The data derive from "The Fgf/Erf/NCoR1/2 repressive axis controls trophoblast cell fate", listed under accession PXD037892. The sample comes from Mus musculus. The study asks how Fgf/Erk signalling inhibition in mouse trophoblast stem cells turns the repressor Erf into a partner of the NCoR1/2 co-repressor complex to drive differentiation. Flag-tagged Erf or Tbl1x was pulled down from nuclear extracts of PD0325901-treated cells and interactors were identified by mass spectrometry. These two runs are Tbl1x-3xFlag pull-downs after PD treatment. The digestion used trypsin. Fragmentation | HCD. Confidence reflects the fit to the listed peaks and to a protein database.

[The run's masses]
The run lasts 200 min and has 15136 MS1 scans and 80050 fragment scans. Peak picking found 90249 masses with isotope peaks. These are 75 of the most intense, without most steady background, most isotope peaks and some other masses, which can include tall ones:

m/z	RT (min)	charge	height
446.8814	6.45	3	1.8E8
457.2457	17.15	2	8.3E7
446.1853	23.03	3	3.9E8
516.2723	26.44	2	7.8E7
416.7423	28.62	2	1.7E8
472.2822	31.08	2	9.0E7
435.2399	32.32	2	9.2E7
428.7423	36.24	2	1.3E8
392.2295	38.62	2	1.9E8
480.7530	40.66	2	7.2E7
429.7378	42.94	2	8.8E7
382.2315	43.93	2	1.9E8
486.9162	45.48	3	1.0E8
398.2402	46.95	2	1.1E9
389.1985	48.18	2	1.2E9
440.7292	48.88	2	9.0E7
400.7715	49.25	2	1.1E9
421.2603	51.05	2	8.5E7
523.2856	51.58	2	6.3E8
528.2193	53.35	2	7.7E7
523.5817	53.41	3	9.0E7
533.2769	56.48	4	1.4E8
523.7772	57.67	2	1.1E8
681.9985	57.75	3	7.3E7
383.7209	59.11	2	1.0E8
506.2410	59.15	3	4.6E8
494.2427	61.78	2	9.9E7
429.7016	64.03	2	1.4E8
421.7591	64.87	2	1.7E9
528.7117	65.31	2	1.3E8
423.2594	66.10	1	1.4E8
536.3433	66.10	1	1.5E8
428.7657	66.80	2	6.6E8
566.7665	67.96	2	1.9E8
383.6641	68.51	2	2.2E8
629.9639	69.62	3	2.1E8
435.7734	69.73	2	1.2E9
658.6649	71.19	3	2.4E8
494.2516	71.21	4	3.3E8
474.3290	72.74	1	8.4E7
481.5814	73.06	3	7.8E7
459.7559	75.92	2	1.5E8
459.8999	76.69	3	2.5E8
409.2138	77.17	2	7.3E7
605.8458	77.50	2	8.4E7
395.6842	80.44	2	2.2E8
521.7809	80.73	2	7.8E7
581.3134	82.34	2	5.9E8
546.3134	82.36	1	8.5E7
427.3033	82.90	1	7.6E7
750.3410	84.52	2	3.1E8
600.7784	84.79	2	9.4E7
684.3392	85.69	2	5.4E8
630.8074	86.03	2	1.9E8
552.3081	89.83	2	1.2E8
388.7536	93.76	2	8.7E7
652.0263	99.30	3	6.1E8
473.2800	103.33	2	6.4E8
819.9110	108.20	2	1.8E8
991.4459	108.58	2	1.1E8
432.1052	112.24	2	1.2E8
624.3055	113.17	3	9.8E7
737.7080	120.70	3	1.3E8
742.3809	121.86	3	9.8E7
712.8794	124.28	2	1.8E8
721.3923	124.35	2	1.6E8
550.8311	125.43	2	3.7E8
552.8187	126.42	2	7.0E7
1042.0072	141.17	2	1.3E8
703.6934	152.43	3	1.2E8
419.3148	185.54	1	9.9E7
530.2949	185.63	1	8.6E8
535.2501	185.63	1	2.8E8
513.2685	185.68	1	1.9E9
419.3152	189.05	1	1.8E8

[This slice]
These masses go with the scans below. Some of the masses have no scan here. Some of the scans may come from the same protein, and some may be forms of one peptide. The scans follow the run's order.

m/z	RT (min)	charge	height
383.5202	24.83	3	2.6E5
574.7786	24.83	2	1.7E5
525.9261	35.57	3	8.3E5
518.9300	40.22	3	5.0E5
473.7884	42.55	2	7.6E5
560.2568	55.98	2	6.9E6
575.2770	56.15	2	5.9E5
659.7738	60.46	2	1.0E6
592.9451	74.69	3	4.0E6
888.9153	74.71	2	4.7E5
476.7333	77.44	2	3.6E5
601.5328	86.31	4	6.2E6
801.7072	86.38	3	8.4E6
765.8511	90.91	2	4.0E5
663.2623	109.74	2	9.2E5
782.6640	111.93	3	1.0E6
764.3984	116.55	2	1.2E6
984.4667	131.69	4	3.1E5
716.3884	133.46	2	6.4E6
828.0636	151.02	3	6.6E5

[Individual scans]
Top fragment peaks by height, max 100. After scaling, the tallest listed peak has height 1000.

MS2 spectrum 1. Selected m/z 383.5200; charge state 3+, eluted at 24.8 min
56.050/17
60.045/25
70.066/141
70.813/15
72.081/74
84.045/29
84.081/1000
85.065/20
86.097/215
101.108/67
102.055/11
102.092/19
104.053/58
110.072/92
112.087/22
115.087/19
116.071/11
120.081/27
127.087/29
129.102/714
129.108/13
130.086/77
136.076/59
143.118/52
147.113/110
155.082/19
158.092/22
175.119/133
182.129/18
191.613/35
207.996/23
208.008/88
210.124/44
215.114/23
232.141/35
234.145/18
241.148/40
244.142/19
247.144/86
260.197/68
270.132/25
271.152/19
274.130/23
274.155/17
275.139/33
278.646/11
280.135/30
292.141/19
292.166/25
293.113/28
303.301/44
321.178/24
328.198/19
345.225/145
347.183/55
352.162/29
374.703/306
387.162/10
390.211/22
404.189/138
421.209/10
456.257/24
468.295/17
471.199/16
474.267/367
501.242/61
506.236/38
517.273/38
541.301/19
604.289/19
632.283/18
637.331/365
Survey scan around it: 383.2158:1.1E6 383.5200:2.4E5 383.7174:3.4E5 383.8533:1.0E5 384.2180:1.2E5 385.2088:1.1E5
Leading candidate: SREQMINDR
Assignment confidence: 0.90
Alternatives: n/a
Peak annotations: a_1 at 60.045 | imm(E-H2O) at 84.045 | imm(L/I) at 86.097 | imm(E) at 102.055 | imm(M) at 104.053 | imm(R-NH3) at 112.087 | y_1-NH3 at 158.092 | y_1 at 175.119 | b_2 at 244.142 | y_3-NH3 at 387.162 | y_3 at 404.189 | b_4 at 501.242 | y_4 at 517.273 | a_5 at 604.289 | b_5 at 632.283

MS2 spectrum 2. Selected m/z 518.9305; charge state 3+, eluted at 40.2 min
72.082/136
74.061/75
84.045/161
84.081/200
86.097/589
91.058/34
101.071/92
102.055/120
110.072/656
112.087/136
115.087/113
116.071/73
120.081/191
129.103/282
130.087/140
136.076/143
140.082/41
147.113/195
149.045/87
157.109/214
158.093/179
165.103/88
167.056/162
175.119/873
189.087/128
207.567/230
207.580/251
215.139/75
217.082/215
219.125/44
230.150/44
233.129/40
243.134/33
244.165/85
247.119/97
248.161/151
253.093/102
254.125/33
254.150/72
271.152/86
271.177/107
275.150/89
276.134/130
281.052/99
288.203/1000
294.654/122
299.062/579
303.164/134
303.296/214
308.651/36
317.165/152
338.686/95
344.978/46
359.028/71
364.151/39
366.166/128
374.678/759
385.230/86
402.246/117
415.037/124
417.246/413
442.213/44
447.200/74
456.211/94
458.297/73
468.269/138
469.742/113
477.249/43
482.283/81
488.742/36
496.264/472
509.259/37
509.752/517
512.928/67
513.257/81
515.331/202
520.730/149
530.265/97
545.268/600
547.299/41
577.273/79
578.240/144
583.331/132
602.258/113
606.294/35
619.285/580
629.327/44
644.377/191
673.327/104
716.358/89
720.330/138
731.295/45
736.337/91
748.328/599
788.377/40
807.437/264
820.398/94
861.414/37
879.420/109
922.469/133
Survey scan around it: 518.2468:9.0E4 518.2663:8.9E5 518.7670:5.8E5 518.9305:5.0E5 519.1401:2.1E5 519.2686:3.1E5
Leading candidate: RNPQHDYELVQR
Assignment confidence: 0.99
Alternatives: n/a
Peak annotations: imm(V) at 72.082 | imm(E-H2O) at 84.045 | imm(L/I) at 86.097 | imm(Q) at 101.071 | imm(E) at 102.055 | imm(H) at 110.072 | imm(R-NH3) at 112.087 | imm(Y) at 136.076 | y_1-H2O at 157.109 | y_1-NH3 at 158.093 | y_1 at 175.119 | b_2-NH3 at 254.125 | b_2 at 271.152 | b_5-NH3^2 at 308.651 | b_5^2 at 317.165 | b_6-NH3^2 at 366.166 | b_6^2 at 374.678 | y_3 at 402.246 | b_7^2 at 456.211 | a_4 at 468.269 | b_4 at 496.264 | precursor-H2O^3 at 512.928 | precursor-NH3^3 at 513.257 | y_4 at 515.331 | b_8^2 at 520.730 | y_8^2 at 530.265 | b_9^2 at 577.273 | y_5 at 644.377 | y_6 at 807.437 | y_7 at 922.469
Likely interfering peptide: RYSPDELR [z=2] - y_2 at 288.203 | y_3 at 417.246 | b_5 at 619.285 | y_5 at 629.327 | y_6 at 716.358 | b_6 at 748.328 | b_7 at 861.414 | y_7 at 879.420

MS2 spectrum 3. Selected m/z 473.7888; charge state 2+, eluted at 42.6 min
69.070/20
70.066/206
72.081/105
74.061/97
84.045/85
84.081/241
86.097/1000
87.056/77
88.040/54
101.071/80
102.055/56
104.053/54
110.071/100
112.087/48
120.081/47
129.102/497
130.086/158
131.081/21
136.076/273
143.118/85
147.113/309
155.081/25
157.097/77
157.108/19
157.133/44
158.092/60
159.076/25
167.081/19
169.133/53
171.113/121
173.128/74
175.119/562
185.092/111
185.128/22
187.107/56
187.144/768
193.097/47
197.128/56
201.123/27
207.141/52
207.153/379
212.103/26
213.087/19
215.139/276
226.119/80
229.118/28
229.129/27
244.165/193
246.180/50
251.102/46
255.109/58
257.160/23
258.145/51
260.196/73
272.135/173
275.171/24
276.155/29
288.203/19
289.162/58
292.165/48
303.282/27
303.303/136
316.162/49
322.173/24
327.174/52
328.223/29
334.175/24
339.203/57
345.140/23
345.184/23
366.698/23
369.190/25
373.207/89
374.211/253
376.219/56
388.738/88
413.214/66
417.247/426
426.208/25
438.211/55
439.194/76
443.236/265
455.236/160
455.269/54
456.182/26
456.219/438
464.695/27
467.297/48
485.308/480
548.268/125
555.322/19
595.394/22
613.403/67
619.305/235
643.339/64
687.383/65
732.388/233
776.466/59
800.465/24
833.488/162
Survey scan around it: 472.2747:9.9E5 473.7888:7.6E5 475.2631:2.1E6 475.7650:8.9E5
Leading candidate: IGYKPQLK
Assignment confidence: 0.99
Alternatives: n/a
Peak annotations: imm(P) at 70.066 | imm(Q-NH3) at 84.045 | imm(K-NH3) at 84.081 | imm(L/I) at 86.097 | imm(Q) at 101.071 | y_1-H2O at 129.102 | y_1-NH3 at 130.086 | imm(Y) at 136.076 | a_2 at 143.118 | y_1 at 147.113 | b_2 at 171.113 | y_2 at 260.196 | b_3-H2O at 316.162 | b_3 at 334.175 | PQL internal at 339.203 | y_6^2 at 388.738 | y_7^2 at 417.247 | y_4-H2O at 467.297 | y_4 at 485.308 | y_5 at 613.403 | b_6 at 687.383 | y_6 at 776.466 | b_7 at 800.465 | y_7 at 833.488
Likely interfering peptide: TLLAGDTQK [z=2] - b_2 at 215.139 | y_2 at 275.171 | b_3 at 328.223 | y_3 at 376.219 | y_5 at 548.268 | y_6 at 619.305 | y_7 at 732.388

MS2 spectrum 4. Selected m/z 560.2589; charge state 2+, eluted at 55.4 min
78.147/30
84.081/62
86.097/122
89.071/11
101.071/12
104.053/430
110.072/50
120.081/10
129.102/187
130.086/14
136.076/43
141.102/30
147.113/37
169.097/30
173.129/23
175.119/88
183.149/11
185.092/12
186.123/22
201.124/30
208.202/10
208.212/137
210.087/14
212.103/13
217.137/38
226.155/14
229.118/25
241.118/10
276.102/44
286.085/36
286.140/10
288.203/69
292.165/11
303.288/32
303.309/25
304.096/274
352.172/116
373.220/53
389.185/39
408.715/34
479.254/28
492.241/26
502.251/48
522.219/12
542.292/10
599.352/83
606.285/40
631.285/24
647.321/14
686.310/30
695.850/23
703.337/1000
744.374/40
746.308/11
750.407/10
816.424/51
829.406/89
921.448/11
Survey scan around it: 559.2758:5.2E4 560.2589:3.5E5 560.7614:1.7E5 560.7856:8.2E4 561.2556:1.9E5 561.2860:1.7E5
Leading candidate: GDMLPNSTER
Assignment confidence: 0.99
Alternatives: n/a
Peak annotations: imm(L/I) at 86.097 | imm(M) at 104.053 | y_1 at 175.119 | PN internal at 212.103 | a_3 at 276.102 | b_3-H2O at 286.085 | b_3 at 304.096 | y_6^2 at 352.172 | y_7^2 at 408.715 | y_4 at 492.241 | y_5 at 606.285 | y_6-NH3 at 686.310 | y_6 at 703.337 | y_7 at 816.424

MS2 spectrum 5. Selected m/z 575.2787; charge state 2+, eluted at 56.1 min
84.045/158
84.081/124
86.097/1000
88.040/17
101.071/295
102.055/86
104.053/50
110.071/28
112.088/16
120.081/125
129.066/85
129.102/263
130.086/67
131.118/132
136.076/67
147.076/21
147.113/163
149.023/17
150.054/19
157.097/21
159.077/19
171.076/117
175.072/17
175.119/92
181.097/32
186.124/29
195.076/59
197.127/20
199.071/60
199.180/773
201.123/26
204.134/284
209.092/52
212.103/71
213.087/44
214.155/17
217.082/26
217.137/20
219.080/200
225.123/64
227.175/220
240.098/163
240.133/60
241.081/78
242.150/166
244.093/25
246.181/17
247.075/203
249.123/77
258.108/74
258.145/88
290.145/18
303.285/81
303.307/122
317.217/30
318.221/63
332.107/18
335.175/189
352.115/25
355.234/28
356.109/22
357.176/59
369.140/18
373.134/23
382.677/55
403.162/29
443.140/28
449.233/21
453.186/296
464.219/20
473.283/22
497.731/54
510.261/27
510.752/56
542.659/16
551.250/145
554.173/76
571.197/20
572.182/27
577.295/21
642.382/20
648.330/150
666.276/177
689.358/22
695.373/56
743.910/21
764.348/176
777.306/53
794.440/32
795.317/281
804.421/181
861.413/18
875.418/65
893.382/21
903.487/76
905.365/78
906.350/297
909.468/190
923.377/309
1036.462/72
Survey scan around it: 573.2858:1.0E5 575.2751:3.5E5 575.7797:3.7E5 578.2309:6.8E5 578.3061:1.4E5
Leading candidate: LLQEDSEMGK
Assignment confidence: 0.99
Alternatives: n/a
Peak annotations: imm(E-H2O) at 84.045 | imm(K-NH3) at 84.081 | imm(L/I) at 86.097 | imm(D) at 88.040 | imm(Q) at 101.071 | imm(E) at 102.055 | imm(M) at 104.053 | y_1-H2O at 129.102 | y_1-NH3 at 130.086 | y_1 at 147.113 | y_2-H2O at 186.124 | SE-H2O internal at 199.071 | a_2 at 199.180 | y_2 at 204.134 | LQ-CO internal at 214.155 | SE internal at 217.082 | b_2 at 227.175 | QE-H2O internal at 240.098 | LQ internal at 242.150 | QE internal at 258.108 | EDS internal at 332.107 | y_3 at 335.175 | b_3 at 355.234 | QED internal at 373.134 | y_8-H2O^2 at 453.186 | y_4 at 464.219 | y_5 at 551.250 | y_6 at 666.276 | y_7-H2O at 777.306 | y_7 at 795.317 | y_8-H2O at 905.365 | y_8-NH3 at 906.350 | y_8 at 923.377 | y_9 at 1036.462

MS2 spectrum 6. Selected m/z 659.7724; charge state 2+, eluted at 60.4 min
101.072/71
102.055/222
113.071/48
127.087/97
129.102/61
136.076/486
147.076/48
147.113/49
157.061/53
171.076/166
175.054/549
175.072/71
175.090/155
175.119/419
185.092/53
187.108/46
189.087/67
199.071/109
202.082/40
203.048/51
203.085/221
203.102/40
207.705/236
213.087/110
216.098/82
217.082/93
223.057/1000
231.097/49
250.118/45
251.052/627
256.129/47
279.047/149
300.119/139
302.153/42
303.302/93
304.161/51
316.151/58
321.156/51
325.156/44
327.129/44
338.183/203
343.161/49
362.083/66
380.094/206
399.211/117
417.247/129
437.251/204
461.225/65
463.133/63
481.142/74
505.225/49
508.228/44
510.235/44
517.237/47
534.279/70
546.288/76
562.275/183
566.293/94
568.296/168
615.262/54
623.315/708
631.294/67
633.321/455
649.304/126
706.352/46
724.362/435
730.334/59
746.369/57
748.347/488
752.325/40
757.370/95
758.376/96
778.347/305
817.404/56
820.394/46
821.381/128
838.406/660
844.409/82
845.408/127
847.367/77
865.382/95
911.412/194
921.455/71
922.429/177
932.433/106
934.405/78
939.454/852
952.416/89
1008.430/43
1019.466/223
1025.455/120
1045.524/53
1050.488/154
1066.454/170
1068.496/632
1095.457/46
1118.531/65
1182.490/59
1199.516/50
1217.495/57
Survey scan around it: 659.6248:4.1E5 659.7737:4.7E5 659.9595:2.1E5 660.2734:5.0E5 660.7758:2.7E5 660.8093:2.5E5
Leading candidate: TC[+45.9877]ETNTGEVYR
Assignment confidence: 0.99
Alternatives: n/a
Peak annotations: imm(E) at 102.055 | imm(Y) at 136.076 | y_1 at 175.119 | ET-CO internal at 203.102 | ET-H2O internal at 213.087 | TN internal at 216.098 | a_2 at 223.057 | ET internal at 231.097 | b_2 at 251.052 | C[+45.9877]E internal at 279.047 | y_2-NH3 at 321.156 | y_2 at 338.183 | b_3-H2O at 362.083 | b_3 at 380.094 | y_3 at 437.251 | y_8-H2O^2 at 461.225 | b_4-H2O at 463.133 | b_4 at 481.142 | y_4 at 566.293 | y_5 at 623.315 | y_6-H2O at 706.352 | y_6 at 724.362 | y_7-H2O at 820.394 | y_7-NH3 at 821.381 | y_7 at 838.406 | y_8-NH3 at 922.429 | y_8 at 939.454 | y_9-H2O at 1050.488 | y_9 at 1068.496 | y_10 at 1217.495

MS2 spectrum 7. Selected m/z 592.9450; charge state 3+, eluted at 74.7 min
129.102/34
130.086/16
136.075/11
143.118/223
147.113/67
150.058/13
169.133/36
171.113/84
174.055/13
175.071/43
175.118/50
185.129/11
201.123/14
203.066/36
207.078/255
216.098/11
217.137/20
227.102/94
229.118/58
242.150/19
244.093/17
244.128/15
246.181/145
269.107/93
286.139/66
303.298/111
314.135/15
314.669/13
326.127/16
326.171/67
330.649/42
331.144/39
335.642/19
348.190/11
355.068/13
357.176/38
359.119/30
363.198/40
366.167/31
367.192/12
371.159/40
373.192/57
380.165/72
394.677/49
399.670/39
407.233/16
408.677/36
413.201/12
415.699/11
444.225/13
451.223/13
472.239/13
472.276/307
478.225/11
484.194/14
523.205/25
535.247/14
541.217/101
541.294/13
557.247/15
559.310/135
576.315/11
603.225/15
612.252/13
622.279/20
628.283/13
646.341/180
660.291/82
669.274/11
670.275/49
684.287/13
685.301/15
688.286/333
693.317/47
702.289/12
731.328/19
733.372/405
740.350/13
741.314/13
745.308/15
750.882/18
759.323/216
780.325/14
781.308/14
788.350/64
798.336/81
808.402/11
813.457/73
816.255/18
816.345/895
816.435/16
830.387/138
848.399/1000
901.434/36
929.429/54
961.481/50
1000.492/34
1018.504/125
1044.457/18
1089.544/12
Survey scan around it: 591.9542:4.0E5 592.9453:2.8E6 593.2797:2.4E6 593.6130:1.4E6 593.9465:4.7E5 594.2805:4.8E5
Leading candidate: MHGGTGFAGIDSSSPEVK
Assignment confidence: 0.99
Alternatives: n/a
Peak annotations: y_1-H2O at 129.102 | y_1-NH3 at 130.086 | GI-CO internal at 143.118 | y_1 at 147.113 | GI internal at 171.113 | SS internal at 175.071 | ID-CO internal at 201.123 | DS internal at 203.066 | GGT internal at 216.098 | PE internal at 227.102 | ID internal at 229.118 | AGI internal at 242.150 | y_2 at 246.181 | b_2 at 269.107 | GID internal at 286.139 | SPE internal at 314.135 | y_6-H2O^2 at 314.669 | b_3 at 326.127 | PEV internal at 326.171 | b_7-H2O^2 at 335.642 | AGID internal at 357.176 | y_7^2 at 367.192 | b_8-H2O^2 at 371.159 | b_8^2 at 380.165 | b_9-H2O^2 at 399.670 | b_9^2 at 408.677 | SPEV internal at 413.201 | y_8-H2O^2 at 415.699 | y_9-H2O^2 at 472.239 | y_4 at 472.276 | b_5 at 484.194 | b_6-H2O at 523.205 | b_6 at 541.217 | y_5-H2O at 541.294 | b_12-H2O^2 at 557.247 | y_5 at 559.310 | y_6 at 646.341 | a_7 at 660.291 | b_7-H2O at 670.275 | b_7 at 688.286 | a_8 at 731.328 | y_7 at 733.372 | b_8-H2O at 741.314 | b_8 at 759.323 | a_9 at 788.350 | b_9-H2O at 798.336 | b_9 at 816.345 | y_8-H2O at 830.387 | y_8 at 848.399 | a_10 at 901.434 | b_10 at 929.429 | y_9 at 961.481 | y_10-H2O at 1000.492 | y_10 at 1018.504 | b_11 at 1044.457 | y_11 at 1089.544

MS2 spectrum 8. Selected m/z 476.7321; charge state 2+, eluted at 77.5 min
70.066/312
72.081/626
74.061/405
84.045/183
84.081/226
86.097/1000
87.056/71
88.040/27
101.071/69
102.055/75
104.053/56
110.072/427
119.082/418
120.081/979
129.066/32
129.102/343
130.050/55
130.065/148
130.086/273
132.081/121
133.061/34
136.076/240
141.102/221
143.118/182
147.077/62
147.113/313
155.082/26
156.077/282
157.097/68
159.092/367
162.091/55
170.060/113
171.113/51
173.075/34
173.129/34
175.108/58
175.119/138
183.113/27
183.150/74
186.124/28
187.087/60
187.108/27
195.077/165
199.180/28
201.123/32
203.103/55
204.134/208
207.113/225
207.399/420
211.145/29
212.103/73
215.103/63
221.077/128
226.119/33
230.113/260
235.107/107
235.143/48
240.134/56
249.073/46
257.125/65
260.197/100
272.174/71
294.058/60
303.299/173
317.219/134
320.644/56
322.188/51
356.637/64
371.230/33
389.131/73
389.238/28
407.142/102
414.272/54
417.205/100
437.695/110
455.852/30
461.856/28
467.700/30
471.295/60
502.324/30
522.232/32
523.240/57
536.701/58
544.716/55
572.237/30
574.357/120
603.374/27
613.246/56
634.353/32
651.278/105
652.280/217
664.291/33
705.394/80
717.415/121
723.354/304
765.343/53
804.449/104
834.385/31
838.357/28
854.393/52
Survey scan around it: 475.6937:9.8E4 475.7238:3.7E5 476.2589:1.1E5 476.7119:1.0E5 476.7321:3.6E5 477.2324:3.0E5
Leading candidate: TQC[+45.9877]GSLIGK
Assignment confidence: 0.99
Alternatives: n/a
Peak annotations: a_1 at 74.061 | imm(Q-NH3) at 84.045 | imm(K-NH3) at 84.081 | imm(L/I) at 86.097 | imm(Q) at 101.071 | y_1-H2O at 129.102 | y_1-NH3 at 130.086 | y_1 at 147.113 | y_2-H2O at 186.124 | y_2-NH3 at 187.108 | y_2 at 204.134 | b_2-H2O at 212.103 | b_2 at 230.113 | C[+45.9877]GS internal at 294.058 | y_3 at 317.219 | GSLI internal at 371.230 | C[+45.9877]GSL internal at 407.142 | y_8-H2O^2 at 417.205 | y_6 at 574.357 | y_7 at 723.354 | y_8-NH3 at 834.385

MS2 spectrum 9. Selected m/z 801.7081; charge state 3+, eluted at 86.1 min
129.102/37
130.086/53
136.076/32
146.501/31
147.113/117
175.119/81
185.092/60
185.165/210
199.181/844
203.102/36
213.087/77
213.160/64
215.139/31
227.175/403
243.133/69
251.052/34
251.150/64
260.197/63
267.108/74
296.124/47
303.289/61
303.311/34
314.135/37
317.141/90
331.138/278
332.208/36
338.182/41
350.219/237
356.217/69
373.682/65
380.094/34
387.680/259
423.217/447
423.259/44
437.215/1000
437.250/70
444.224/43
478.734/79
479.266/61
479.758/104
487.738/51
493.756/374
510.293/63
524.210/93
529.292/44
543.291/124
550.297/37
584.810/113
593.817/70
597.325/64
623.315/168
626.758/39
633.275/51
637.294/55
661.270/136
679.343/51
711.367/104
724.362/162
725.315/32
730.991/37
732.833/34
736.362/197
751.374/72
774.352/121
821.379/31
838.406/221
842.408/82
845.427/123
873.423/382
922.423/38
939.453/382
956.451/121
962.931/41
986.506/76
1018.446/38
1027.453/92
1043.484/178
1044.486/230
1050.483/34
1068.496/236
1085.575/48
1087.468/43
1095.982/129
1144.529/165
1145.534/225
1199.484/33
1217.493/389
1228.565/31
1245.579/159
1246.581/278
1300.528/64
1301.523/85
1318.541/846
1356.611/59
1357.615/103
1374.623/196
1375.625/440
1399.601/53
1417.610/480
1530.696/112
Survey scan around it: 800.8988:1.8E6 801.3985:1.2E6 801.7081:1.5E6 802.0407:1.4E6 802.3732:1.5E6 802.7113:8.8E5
Compared with scan 6, the neutral mass is about 1084.57 Da heavier. Shared peaks include that scan's y_2, y_3, y_5, y_6, y_7, y_8, y_9 and y_10.
Leading candidate: VLHEAEGHIVTC[+45.9877]ETNTGEVYR
Assignment confidence: 0.99
Alternatives: n/a
Peak annotations: imm(Y) at 136.076 | y_1 at 175.119 | a_2 at 185.165 | b_2 at 213.160 | TC[+45.9877] internal at 251.052 | LH internal at 251.150 | HE internal at 267.108 | b_3-H2O at 332.208 | y_2 at 338.182 | b_3 at 350.219 | TC[+45.9877]E internal at 380.094 | b_8^2 at 437.215 | y_3 at 437.250 | b_4 at 479.266 | b_9^2 at 493.756 | b_10^2 at 543.291 | b_5 at 550.297 | b_11-H2O^2 at 584.810 | b_11^2 at 593.817 | y_5 at 623.315 | b_6 at 679.343 | y_6 at 724.362 | y_19^3 at 730.991 | b_13^2 at 732.833 | b_7 at 736.362 | b_14-H2O^2 at 774.352 | y_7-NH3 at 821.379 | y_7 at 838.406 | a_8 at 845.427 | b_8 at 873.423 | y_8-NH3 at 922.423 | y_8 at 939.453 | y_17^2 at 962.931 | b_9 at 986.506 | y_18-H2O^2 at 1018.446 | y_18^2 at 1027.453 | y_9-H2O at 1050.483 | y_9 at 1068.496 | b_10 at 1085.575 | y_19-NH3^2 at 1087.468 | y_19^2 at 1095.982 | y_10-H2O at 1199.484 | y_10 at 1217.493 | y_11-H2O at 1300.528 | y_11-NH3 at 1301.523 | y_11 at 1318.541 | y_12-H2O at 1399.601 | y_12 at 1417.610 | y_13 at 1530.696
Likely interfering peptide: LIETTSNMNSSYIK [z=2] - y_1 at 147.113 | b_2 at 227.175 | y_2 at 260.197 | b_3 at 356.217 | y_3 at 423.259 | y_4 at 510.293 | y_5 at 597.325 | y_6 at 711.367 | y_7 at 842.408 | y_8 at 956.451 | y_9 at 1043.484 | y_10 at 1144.529 | y_11 at 1245.579 | y_12 at 1374.623

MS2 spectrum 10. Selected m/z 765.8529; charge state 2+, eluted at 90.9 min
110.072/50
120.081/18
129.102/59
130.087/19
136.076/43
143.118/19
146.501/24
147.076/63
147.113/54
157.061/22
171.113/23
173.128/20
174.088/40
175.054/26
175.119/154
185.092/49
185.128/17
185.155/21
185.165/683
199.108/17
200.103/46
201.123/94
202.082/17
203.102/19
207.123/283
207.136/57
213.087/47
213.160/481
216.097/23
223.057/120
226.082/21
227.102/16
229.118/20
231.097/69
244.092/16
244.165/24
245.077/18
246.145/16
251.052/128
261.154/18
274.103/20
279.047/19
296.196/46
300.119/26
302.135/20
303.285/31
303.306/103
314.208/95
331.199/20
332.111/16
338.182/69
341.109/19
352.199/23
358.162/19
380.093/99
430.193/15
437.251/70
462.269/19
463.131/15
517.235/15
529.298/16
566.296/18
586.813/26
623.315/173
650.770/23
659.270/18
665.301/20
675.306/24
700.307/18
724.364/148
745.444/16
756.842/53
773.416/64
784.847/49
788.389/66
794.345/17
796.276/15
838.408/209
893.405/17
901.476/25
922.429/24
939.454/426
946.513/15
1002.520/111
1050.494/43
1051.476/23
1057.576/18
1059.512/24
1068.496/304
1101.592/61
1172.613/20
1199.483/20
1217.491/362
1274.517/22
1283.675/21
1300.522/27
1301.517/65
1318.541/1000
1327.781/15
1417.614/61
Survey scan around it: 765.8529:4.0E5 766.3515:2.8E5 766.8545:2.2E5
Compared with scan 6, this peptide measures about 212.16 Da heavier. Recurring here: scan 6's y_3, y_4, y_5, y_6, y_7, y_8, y_9 and y_10.
Leading candidate: IVTC[+45.9877]ETNTGEVYR
Assignment confidence: 0.99
Alternatives: n/a
Peak annotations: imm(Y) at 136.076 | VT-CO internal at 173.128 | y_1 at 175.119 | a_2 at 185.165 | VT internal at 201.123 | ET-CO internal at 203.102 | ET-H2O internal at 213.087 | b_2 at 213.160 | TN internal at 216.097 | TC[+45.9877]-CO internal at 223.057 | EV internal at 229.118 | ET internal at 231.097 | TC[+45.9877] internal at 251.052 | C[+45.9877]E internal at 279.047 | b_3-H2O at 296.196 | b_3 at 314.208 | y_2 at 338.182 | TC[+45.9877]E internal at 380.093 | y_3 at 437.251 | y_4 at 566.296 | y_5 at 623.315 | y_11-H2O^2 at 650.770 | y_12-H2O^2 at 700.307 | y_6 at 724.364 | precursor-H2O^2 at 756.842 | y_7 at 838.408 | y_8-NH3 at 922.429 | y_8 at 939.454 | y_9-H2O at 1050.494 | y_9-NH3 at 1051.476 | y_9 at 1068.496 | y_10-H2O at 1199.483 | y_10 at 1217.491 | y_11-H2O at 1300.522 | y_11-NH3 at 1301.517 | y_11 at 1318.541 | y_12 at 1417.614

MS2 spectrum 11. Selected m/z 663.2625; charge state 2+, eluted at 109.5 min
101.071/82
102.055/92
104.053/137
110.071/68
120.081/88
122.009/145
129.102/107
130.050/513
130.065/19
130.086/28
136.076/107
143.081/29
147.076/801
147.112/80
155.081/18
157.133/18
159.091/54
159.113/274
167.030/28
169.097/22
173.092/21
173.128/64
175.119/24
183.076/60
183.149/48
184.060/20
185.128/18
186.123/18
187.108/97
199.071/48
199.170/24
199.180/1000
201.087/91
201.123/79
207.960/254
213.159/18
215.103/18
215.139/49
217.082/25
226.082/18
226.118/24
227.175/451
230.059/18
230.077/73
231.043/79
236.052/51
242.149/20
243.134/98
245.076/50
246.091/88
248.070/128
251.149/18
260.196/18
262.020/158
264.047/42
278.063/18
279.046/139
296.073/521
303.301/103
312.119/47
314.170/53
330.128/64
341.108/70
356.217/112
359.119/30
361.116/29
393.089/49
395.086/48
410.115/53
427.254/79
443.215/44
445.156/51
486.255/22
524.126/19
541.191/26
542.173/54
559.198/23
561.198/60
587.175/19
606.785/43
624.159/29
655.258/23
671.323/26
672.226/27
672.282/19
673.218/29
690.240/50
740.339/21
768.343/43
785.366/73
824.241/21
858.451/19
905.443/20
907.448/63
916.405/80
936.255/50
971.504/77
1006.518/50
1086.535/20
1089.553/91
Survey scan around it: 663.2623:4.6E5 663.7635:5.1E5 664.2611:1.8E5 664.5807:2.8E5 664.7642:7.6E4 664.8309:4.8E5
Leading candidate: LIEAEDNMNC[+45.9877]Q
Assignment confidence: 0.99
Alternatives: n/a
Peak annotations: imm(Q) at 101.071 | imm(E) at 102.055 | imm(M) at 104.053 | y_1-NH3 at 130.050 | y_1 at 147.076 | EA-CO internal at 173.092 | EA-H2O internal at 183.076 | a_2 at 199.180 | EA internal at 201.087 | IE-CO internal at 215.139 | ED-CO internal at 217.082 | b_2 at 227.175 | DN internal at 230.077 | NC[+45.9877]-CO internal at 236.052 | IE internal at 243.134 | ED internal at 245.076 | NM internal at 246.091 | NC[+45.9877] internal at 264.047 | y_2-H2O at 278.063 | y_2-NH3 at 279.046 | y_2 at 296.073 | EAE-H2O internal at 312.119 | IEA internal at 314.170 | EAE internal at 330.128 | EDN-H2O internal at 341.108 | b_3 at 356.217 | EDN internal at 359.119 | DNM internal at 361.116 | y_3-NH3 at 393.089 | MNC[+45.9877] internal at 395.086 | y_3 at 410.115 | b_4 at 427.254 | IEAE internal at 443.215 | EAED internal at 445.156 | y_4-NH3 at 524.126 | b_6 at 671.323 | b_7-NH3 at 768.343 | b_7 at 785.366 | b_8 at 916.405

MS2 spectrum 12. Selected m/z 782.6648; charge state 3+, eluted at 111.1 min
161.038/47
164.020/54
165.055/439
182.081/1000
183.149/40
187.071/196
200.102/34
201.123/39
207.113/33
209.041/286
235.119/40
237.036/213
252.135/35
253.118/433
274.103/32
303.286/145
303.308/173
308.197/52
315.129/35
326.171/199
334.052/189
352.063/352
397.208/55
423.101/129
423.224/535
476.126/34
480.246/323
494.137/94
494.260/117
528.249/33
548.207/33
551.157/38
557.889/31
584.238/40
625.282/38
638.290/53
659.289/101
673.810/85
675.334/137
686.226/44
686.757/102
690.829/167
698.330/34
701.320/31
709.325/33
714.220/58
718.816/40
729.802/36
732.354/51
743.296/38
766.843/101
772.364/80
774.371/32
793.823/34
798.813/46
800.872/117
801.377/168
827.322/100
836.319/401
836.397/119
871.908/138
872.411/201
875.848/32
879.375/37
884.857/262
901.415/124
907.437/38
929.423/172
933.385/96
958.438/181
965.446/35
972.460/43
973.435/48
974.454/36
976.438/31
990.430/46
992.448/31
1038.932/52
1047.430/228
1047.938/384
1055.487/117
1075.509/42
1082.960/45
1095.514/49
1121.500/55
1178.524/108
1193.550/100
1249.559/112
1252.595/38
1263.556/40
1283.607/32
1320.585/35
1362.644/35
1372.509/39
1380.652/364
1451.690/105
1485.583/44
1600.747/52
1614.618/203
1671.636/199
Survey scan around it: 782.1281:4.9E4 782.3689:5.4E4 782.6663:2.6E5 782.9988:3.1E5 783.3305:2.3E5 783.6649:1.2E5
Leading candidate: C[+45.9877]SDAAGYPHATHDLEGPPLDAY
Assignment confidence: 0.99
Alternatives: n/a
Peak annotations: y_1 at 182.081 | DA internal at 187.071 | AAG internal at 200.102 | a_2 at 209.041 | PH internal at 235.119 | b_2 at 237.036 | GPP internal at 252.135 | y_2 at 253.118 | SDA internal at 274.103 | PPL internal at 308.197 | DAAG internal at 315.129 | PLD internal at 326.171 | b_3-H2O at 334.052 | b_3 at 352.063 | LEGP internal at 397.208 | b_4 at 423.101 | PPLD internal at 423.224 | b_5-H2O at 476.126 | b_5 at 494.137 | PPLDA internal at 494.260 | b_6 at 551.157 | PHATHD internal at 659.289 | y_6 at 675.334 | a_7 at 686.226 | b_13^2 at 686.757 | y_13-H2O^2 at 690.829 | b_7 at 714.220 | y_7 at 732.354 | b_14^2 at 743.296 | b_15-H2O^2 at 798.813 | b_16-H2O^2 at 827.322 | b_16^2 at 836.319 | b_17-H2O^2 at 875.848 | b_17^2 at 884.857 | b_18^2 at 933.385 | b_20^2 at 1047.430 | b_20^2 iso1 at 1047.938 | y_20^2 at 1055.487 | b_21^2 at 1082.960 | b_13 at 1372.509 | y_13-H2O at 1380.652 | b_14 at 1485.583 | b_15 at 1614.618 | b_16 at 1671.636

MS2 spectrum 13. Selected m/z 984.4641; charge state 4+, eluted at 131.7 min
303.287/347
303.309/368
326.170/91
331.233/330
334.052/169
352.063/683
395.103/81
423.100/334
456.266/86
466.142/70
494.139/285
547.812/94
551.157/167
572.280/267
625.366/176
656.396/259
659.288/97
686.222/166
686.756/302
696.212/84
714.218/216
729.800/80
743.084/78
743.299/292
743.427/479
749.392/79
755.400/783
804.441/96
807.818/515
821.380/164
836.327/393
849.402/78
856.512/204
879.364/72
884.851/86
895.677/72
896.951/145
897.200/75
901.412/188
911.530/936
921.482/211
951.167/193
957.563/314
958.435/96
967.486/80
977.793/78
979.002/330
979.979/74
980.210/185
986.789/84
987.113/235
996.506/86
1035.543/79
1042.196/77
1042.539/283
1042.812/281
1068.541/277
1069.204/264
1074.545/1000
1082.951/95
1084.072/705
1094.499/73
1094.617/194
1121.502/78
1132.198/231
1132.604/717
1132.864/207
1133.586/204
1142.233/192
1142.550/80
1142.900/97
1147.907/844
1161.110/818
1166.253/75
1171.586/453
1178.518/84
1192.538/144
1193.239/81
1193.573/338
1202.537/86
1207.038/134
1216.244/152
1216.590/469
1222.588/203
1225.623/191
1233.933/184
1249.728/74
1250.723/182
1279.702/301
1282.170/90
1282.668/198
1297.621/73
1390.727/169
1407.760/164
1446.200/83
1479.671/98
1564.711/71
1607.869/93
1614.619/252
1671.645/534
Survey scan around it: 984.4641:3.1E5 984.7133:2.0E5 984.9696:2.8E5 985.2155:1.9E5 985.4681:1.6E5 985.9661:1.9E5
Against scan 12, the neutral mass is about 1588.85 Da heavier. Shared peaks include that scan's b_7, b_13^2, b_14^2, b_15, b_16, b_16^2, b_17^2 and b_21^2.
Leading candidate: C[+45.9877]SDAAGYPHATHDLEGPPLDAYSIQGQHTISPLDLAK
Assignment confidence: 0.99
Alternatives: n/a
Peak annotations: PLD internal at 326.170 | y_3 at 331.233 | b_3-H2O at 334.052 | b_3 at 352.063 | a_4 at 395.103 | b_4 at 423.100 | a_5 at 466.142 | b_5 at 494.139 | y_10^2 at 547.812 | b_6 at 551.157 | y_6 at 656.396 | PHATHD internal at 659.288 | a_7 at 686.222 | b_13^2 at 686.756 | b_7-H2O at 696.212 | b_7 at 714.218 | b_14^2 at 743.299 | y_7 at 743.427 | y_21^3 at 755.400 | y_15^2 at 804.441 | b_15^2 at 807.818 | b_16^2 at 836.327 | y_8 at 856.512 | b_17^2 at 884.851 | y_17^2 at 921.482 | y_9 at 957.563 | y_18^2 at 979.002 | precursor-NH3^4 at 980.210 | y_28^3 at 996.506 | y_19^2 at 1035.543 | y_29^3 at 1042.196 | y_30^3 at 1074.545 | b_21^2 at 1082.951 | y_20^2 at 1084.072 | y_10 at 1094.617 | y_21^2 at 1132.604 | y_32^3 at 1147.907 | y_22^2 at 1161.110 | y_33^3 at 1171.586 | y_23^2 at 1225.623 | y_12 at 1279.702 | y_24^2 at 1282.170 | y_24^2 iso1 at 1282.668 | y_13-NH3 at 1390.727 | y_13 at 1407.760 | y_15 at 1607.869 | b_15 at 1614.619 | b_16 at 1671.645

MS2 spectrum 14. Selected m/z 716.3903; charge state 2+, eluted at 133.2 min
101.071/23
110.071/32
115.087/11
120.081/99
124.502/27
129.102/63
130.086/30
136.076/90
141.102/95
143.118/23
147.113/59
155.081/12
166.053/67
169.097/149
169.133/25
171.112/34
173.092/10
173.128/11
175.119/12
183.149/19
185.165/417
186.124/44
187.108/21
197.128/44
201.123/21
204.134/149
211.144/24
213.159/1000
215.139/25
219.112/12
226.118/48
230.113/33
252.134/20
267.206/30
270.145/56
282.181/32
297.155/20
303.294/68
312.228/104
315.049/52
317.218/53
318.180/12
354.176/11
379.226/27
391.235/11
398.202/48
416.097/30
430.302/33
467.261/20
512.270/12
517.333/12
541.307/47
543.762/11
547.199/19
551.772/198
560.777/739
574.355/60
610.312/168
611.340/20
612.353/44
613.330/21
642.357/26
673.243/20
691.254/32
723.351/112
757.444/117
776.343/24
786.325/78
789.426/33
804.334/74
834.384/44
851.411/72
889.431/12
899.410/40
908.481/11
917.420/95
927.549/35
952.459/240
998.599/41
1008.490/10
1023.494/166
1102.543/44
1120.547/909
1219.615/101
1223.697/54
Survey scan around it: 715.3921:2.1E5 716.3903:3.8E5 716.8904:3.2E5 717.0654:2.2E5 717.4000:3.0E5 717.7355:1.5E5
Against scan 8, the neutral mass is about 479.32 Da heavier. The peaks in common include scan 8's y_1, y_2, y_3, y_6 and y_7.
Leading candidate: LVVPATQC[+45.9877]GSLIGK
Assignment confidence: 0.99
Alternatives: n/a
Peak annotations: imm(Q) at 101.071 | y_1-H2O at 129.102 | y_1-NH3 at 130.086 | PA-CO internal at 141.102 | IG-CO internal at 143.118 | y_1 at 147.113 | AT-H2O internal at 155.081 | PA internal at 169.097 | VP-CO internal at 169.133 | IG internal at 171.112 | AT internal at 173.092 | SL-CO internal at 173.128 | a_2 at 185.165 | y_2-H2O at 186.124 | y_2-NH3 at 187.108 | VP internal at 197.128 | SL internal at 201.123 | y_2 at 204.134 | b_2 at 213.159 | TQ internal at 230.113 | PAT-H2O internal at 252.134 | PAT internal at 270.145 | b_3 at 312.228 | y_3 at 317.218 | PATQ internal at 398.202 | y_4 at 430.302 | y_5 at 517.333 | PATQC[+45.9877] internal at 547.199 | y_11-H2O^2 at 551.772 | y_11^2 at 560.777 | y_6 at 574.355 | y_12^2 at 610.312 | y_7 at 723.351 | y_8-NH3 at 834.384 | y_8 at 851.411 | y_9 at 952.459 | y_10 at 1023.494 | y_11-H2O at 1102.543 | y_11 at 1120.547 | y_12 at 1219.615

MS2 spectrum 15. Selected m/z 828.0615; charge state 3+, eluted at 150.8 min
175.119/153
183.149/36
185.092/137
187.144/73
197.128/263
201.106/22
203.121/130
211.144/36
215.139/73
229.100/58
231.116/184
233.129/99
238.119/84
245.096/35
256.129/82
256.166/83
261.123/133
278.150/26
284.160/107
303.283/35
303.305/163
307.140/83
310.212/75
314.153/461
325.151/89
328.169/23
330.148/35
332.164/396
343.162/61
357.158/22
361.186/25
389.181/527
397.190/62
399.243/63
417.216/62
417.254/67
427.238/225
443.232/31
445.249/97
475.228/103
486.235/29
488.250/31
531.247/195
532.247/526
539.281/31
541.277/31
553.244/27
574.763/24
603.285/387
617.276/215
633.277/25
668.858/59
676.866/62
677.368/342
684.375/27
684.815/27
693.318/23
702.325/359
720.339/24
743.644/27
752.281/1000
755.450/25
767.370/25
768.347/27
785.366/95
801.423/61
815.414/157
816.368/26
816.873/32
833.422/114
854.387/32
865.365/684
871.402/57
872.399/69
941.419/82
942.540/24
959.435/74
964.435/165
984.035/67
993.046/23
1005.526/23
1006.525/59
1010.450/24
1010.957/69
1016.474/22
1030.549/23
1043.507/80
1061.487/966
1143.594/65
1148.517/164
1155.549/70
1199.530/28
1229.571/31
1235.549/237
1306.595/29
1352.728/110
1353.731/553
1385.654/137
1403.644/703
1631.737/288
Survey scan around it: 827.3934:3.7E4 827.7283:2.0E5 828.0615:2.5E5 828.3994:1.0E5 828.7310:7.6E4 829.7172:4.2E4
Leading candidate: VMTIPYQPM[+15.9949]PASSPVIC[+45.9877]AGGQDR picked at isotope +2
Assignment confidence: 0.80
Alternatives: VMTIPYQP[+15.9949]MPASSPVIC[+45.9877]AGGQDR picked at isotope +2 (0.05); anything else (0.15)
Peak annotations, assuming the first: y_1 at 175.119 | IP-CO internal at 183.149 | SP internal at 185.092 | TI-CO internal at 187.144 | PV internal at 197.128 | a_2 at 203.121 | IP internal at 211.144 | TI internal at 215.139 | b_2 at 231.116 | PY-CO internal at 233.129 | y_4^2 at 238.119 | PM[+15.9949] internal at 245.096 | PAS internal at 256.129 | PY internal at 261.123 | SPV internal at 284.160 | PVI internal at 310.212 | b_3-H2O at 314.153 | b_3 at 332.164 | PASS internal at 343.162 | PYQ internal at 389.181 | a_4 at 417.254 | b_4-H2O at 427.238 | MTIP internal at 443.232 | b_4 at 445.249 | y_4 at 475.228 | PYQP internal at 486.235 | y_10^2 at 531.247 | y_5 at 532.247 | PASSPV internal at 539.281 | y_11^2 at 574.763 | y_6 at 603.285 | y_14-H2O^2 at 693.318 | y_14^2 at 702.325 | y_7 at 752.281 | b_7-H2O at 815.414 | b_7 at 833.422 | y_8 at 865.365 | y_9 at 964.435 | y_10 at 1061.487 | y_11 at 1148.517 | y_12 at 1235.549 | y_13 at 1306.595 | y_14 at 1403.644

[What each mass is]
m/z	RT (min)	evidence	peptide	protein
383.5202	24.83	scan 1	SREQMINDR	Cdc26
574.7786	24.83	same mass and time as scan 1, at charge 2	SREQMINDR	Cdc26
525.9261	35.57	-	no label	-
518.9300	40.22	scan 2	RNPQHDYELVQR	Map4k5
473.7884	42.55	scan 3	IGYKPQLK	Cdc26
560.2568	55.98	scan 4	GDMLPNSTER	Pcbp1 (or a close relative)
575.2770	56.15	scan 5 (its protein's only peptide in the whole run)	LLQEDSEMGK	Rnf169 (rests on one peptide)
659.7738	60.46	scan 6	TC[+45.9877]ETNTGEVYR	Snrpd3
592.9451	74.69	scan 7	MHGGTGFAGIDSSSPEVK	Pcbp1
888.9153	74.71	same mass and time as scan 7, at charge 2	MHGGTGFAGIDSSSPEVK	Pcbp1
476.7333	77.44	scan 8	TQC[+45.9877]GSLIGK	Pcbp1
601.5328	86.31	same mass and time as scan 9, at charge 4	VLHEAEGHIVTC[+45.9877]ETNTGEVYR	Snrpd3
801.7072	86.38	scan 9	VLHEAEGHIVTC[+45.9877]ETNTGEVYR	Snrpd3
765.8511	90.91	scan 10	IVTC[+45.9877]ETNTGEVYR	Snrpd3
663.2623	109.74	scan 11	LIEAEDNMNC[+45.9877]Q	Snrpd3
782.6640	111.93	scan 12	C[+45.9877]SDAAGYPHATHDLEGPPLDAY	Pcbp1
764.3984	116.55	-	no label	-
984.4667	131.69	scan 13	C[+45.9877]SDAAGYPHATHDLEGPPLDAYSIQGQHTISPLDLAK	Pcbp1
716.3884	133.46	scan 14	LVVPATQC[+45.9877]GSLIGK	Pcbp1
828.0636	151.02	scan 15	VMTIPYQPM[+15.9949]PASSPVIC[+45.9877]AGGQDR picked at isotope +2 (site uncertain)	Pcbp1

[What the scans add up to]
- Scans 1 and 3: 2 peptides of Anaphase-promoting complex subunit CDC26 (Cdc26, Q99JP4). These scans cover residues 56-72 of its 85 residues.
- Scans 4, 7, 8, 12, 13, 14 and 15: 7 peptides of Poly(rC)-binding protein 1 (Pcbp1, P60335). These scans cover residues 102-115, 135-144, 178-237 and 251-268 of its 356 residues. 1 of the peptides could also come from a close relative.
- Scans 6, 9, 10 and 11: 4 peptides of Small nuclear ribonucleoprotein Sm D3 (Snrpd3, P62320). These scans cover residues 9-29 and 32-42 of its 126 residues.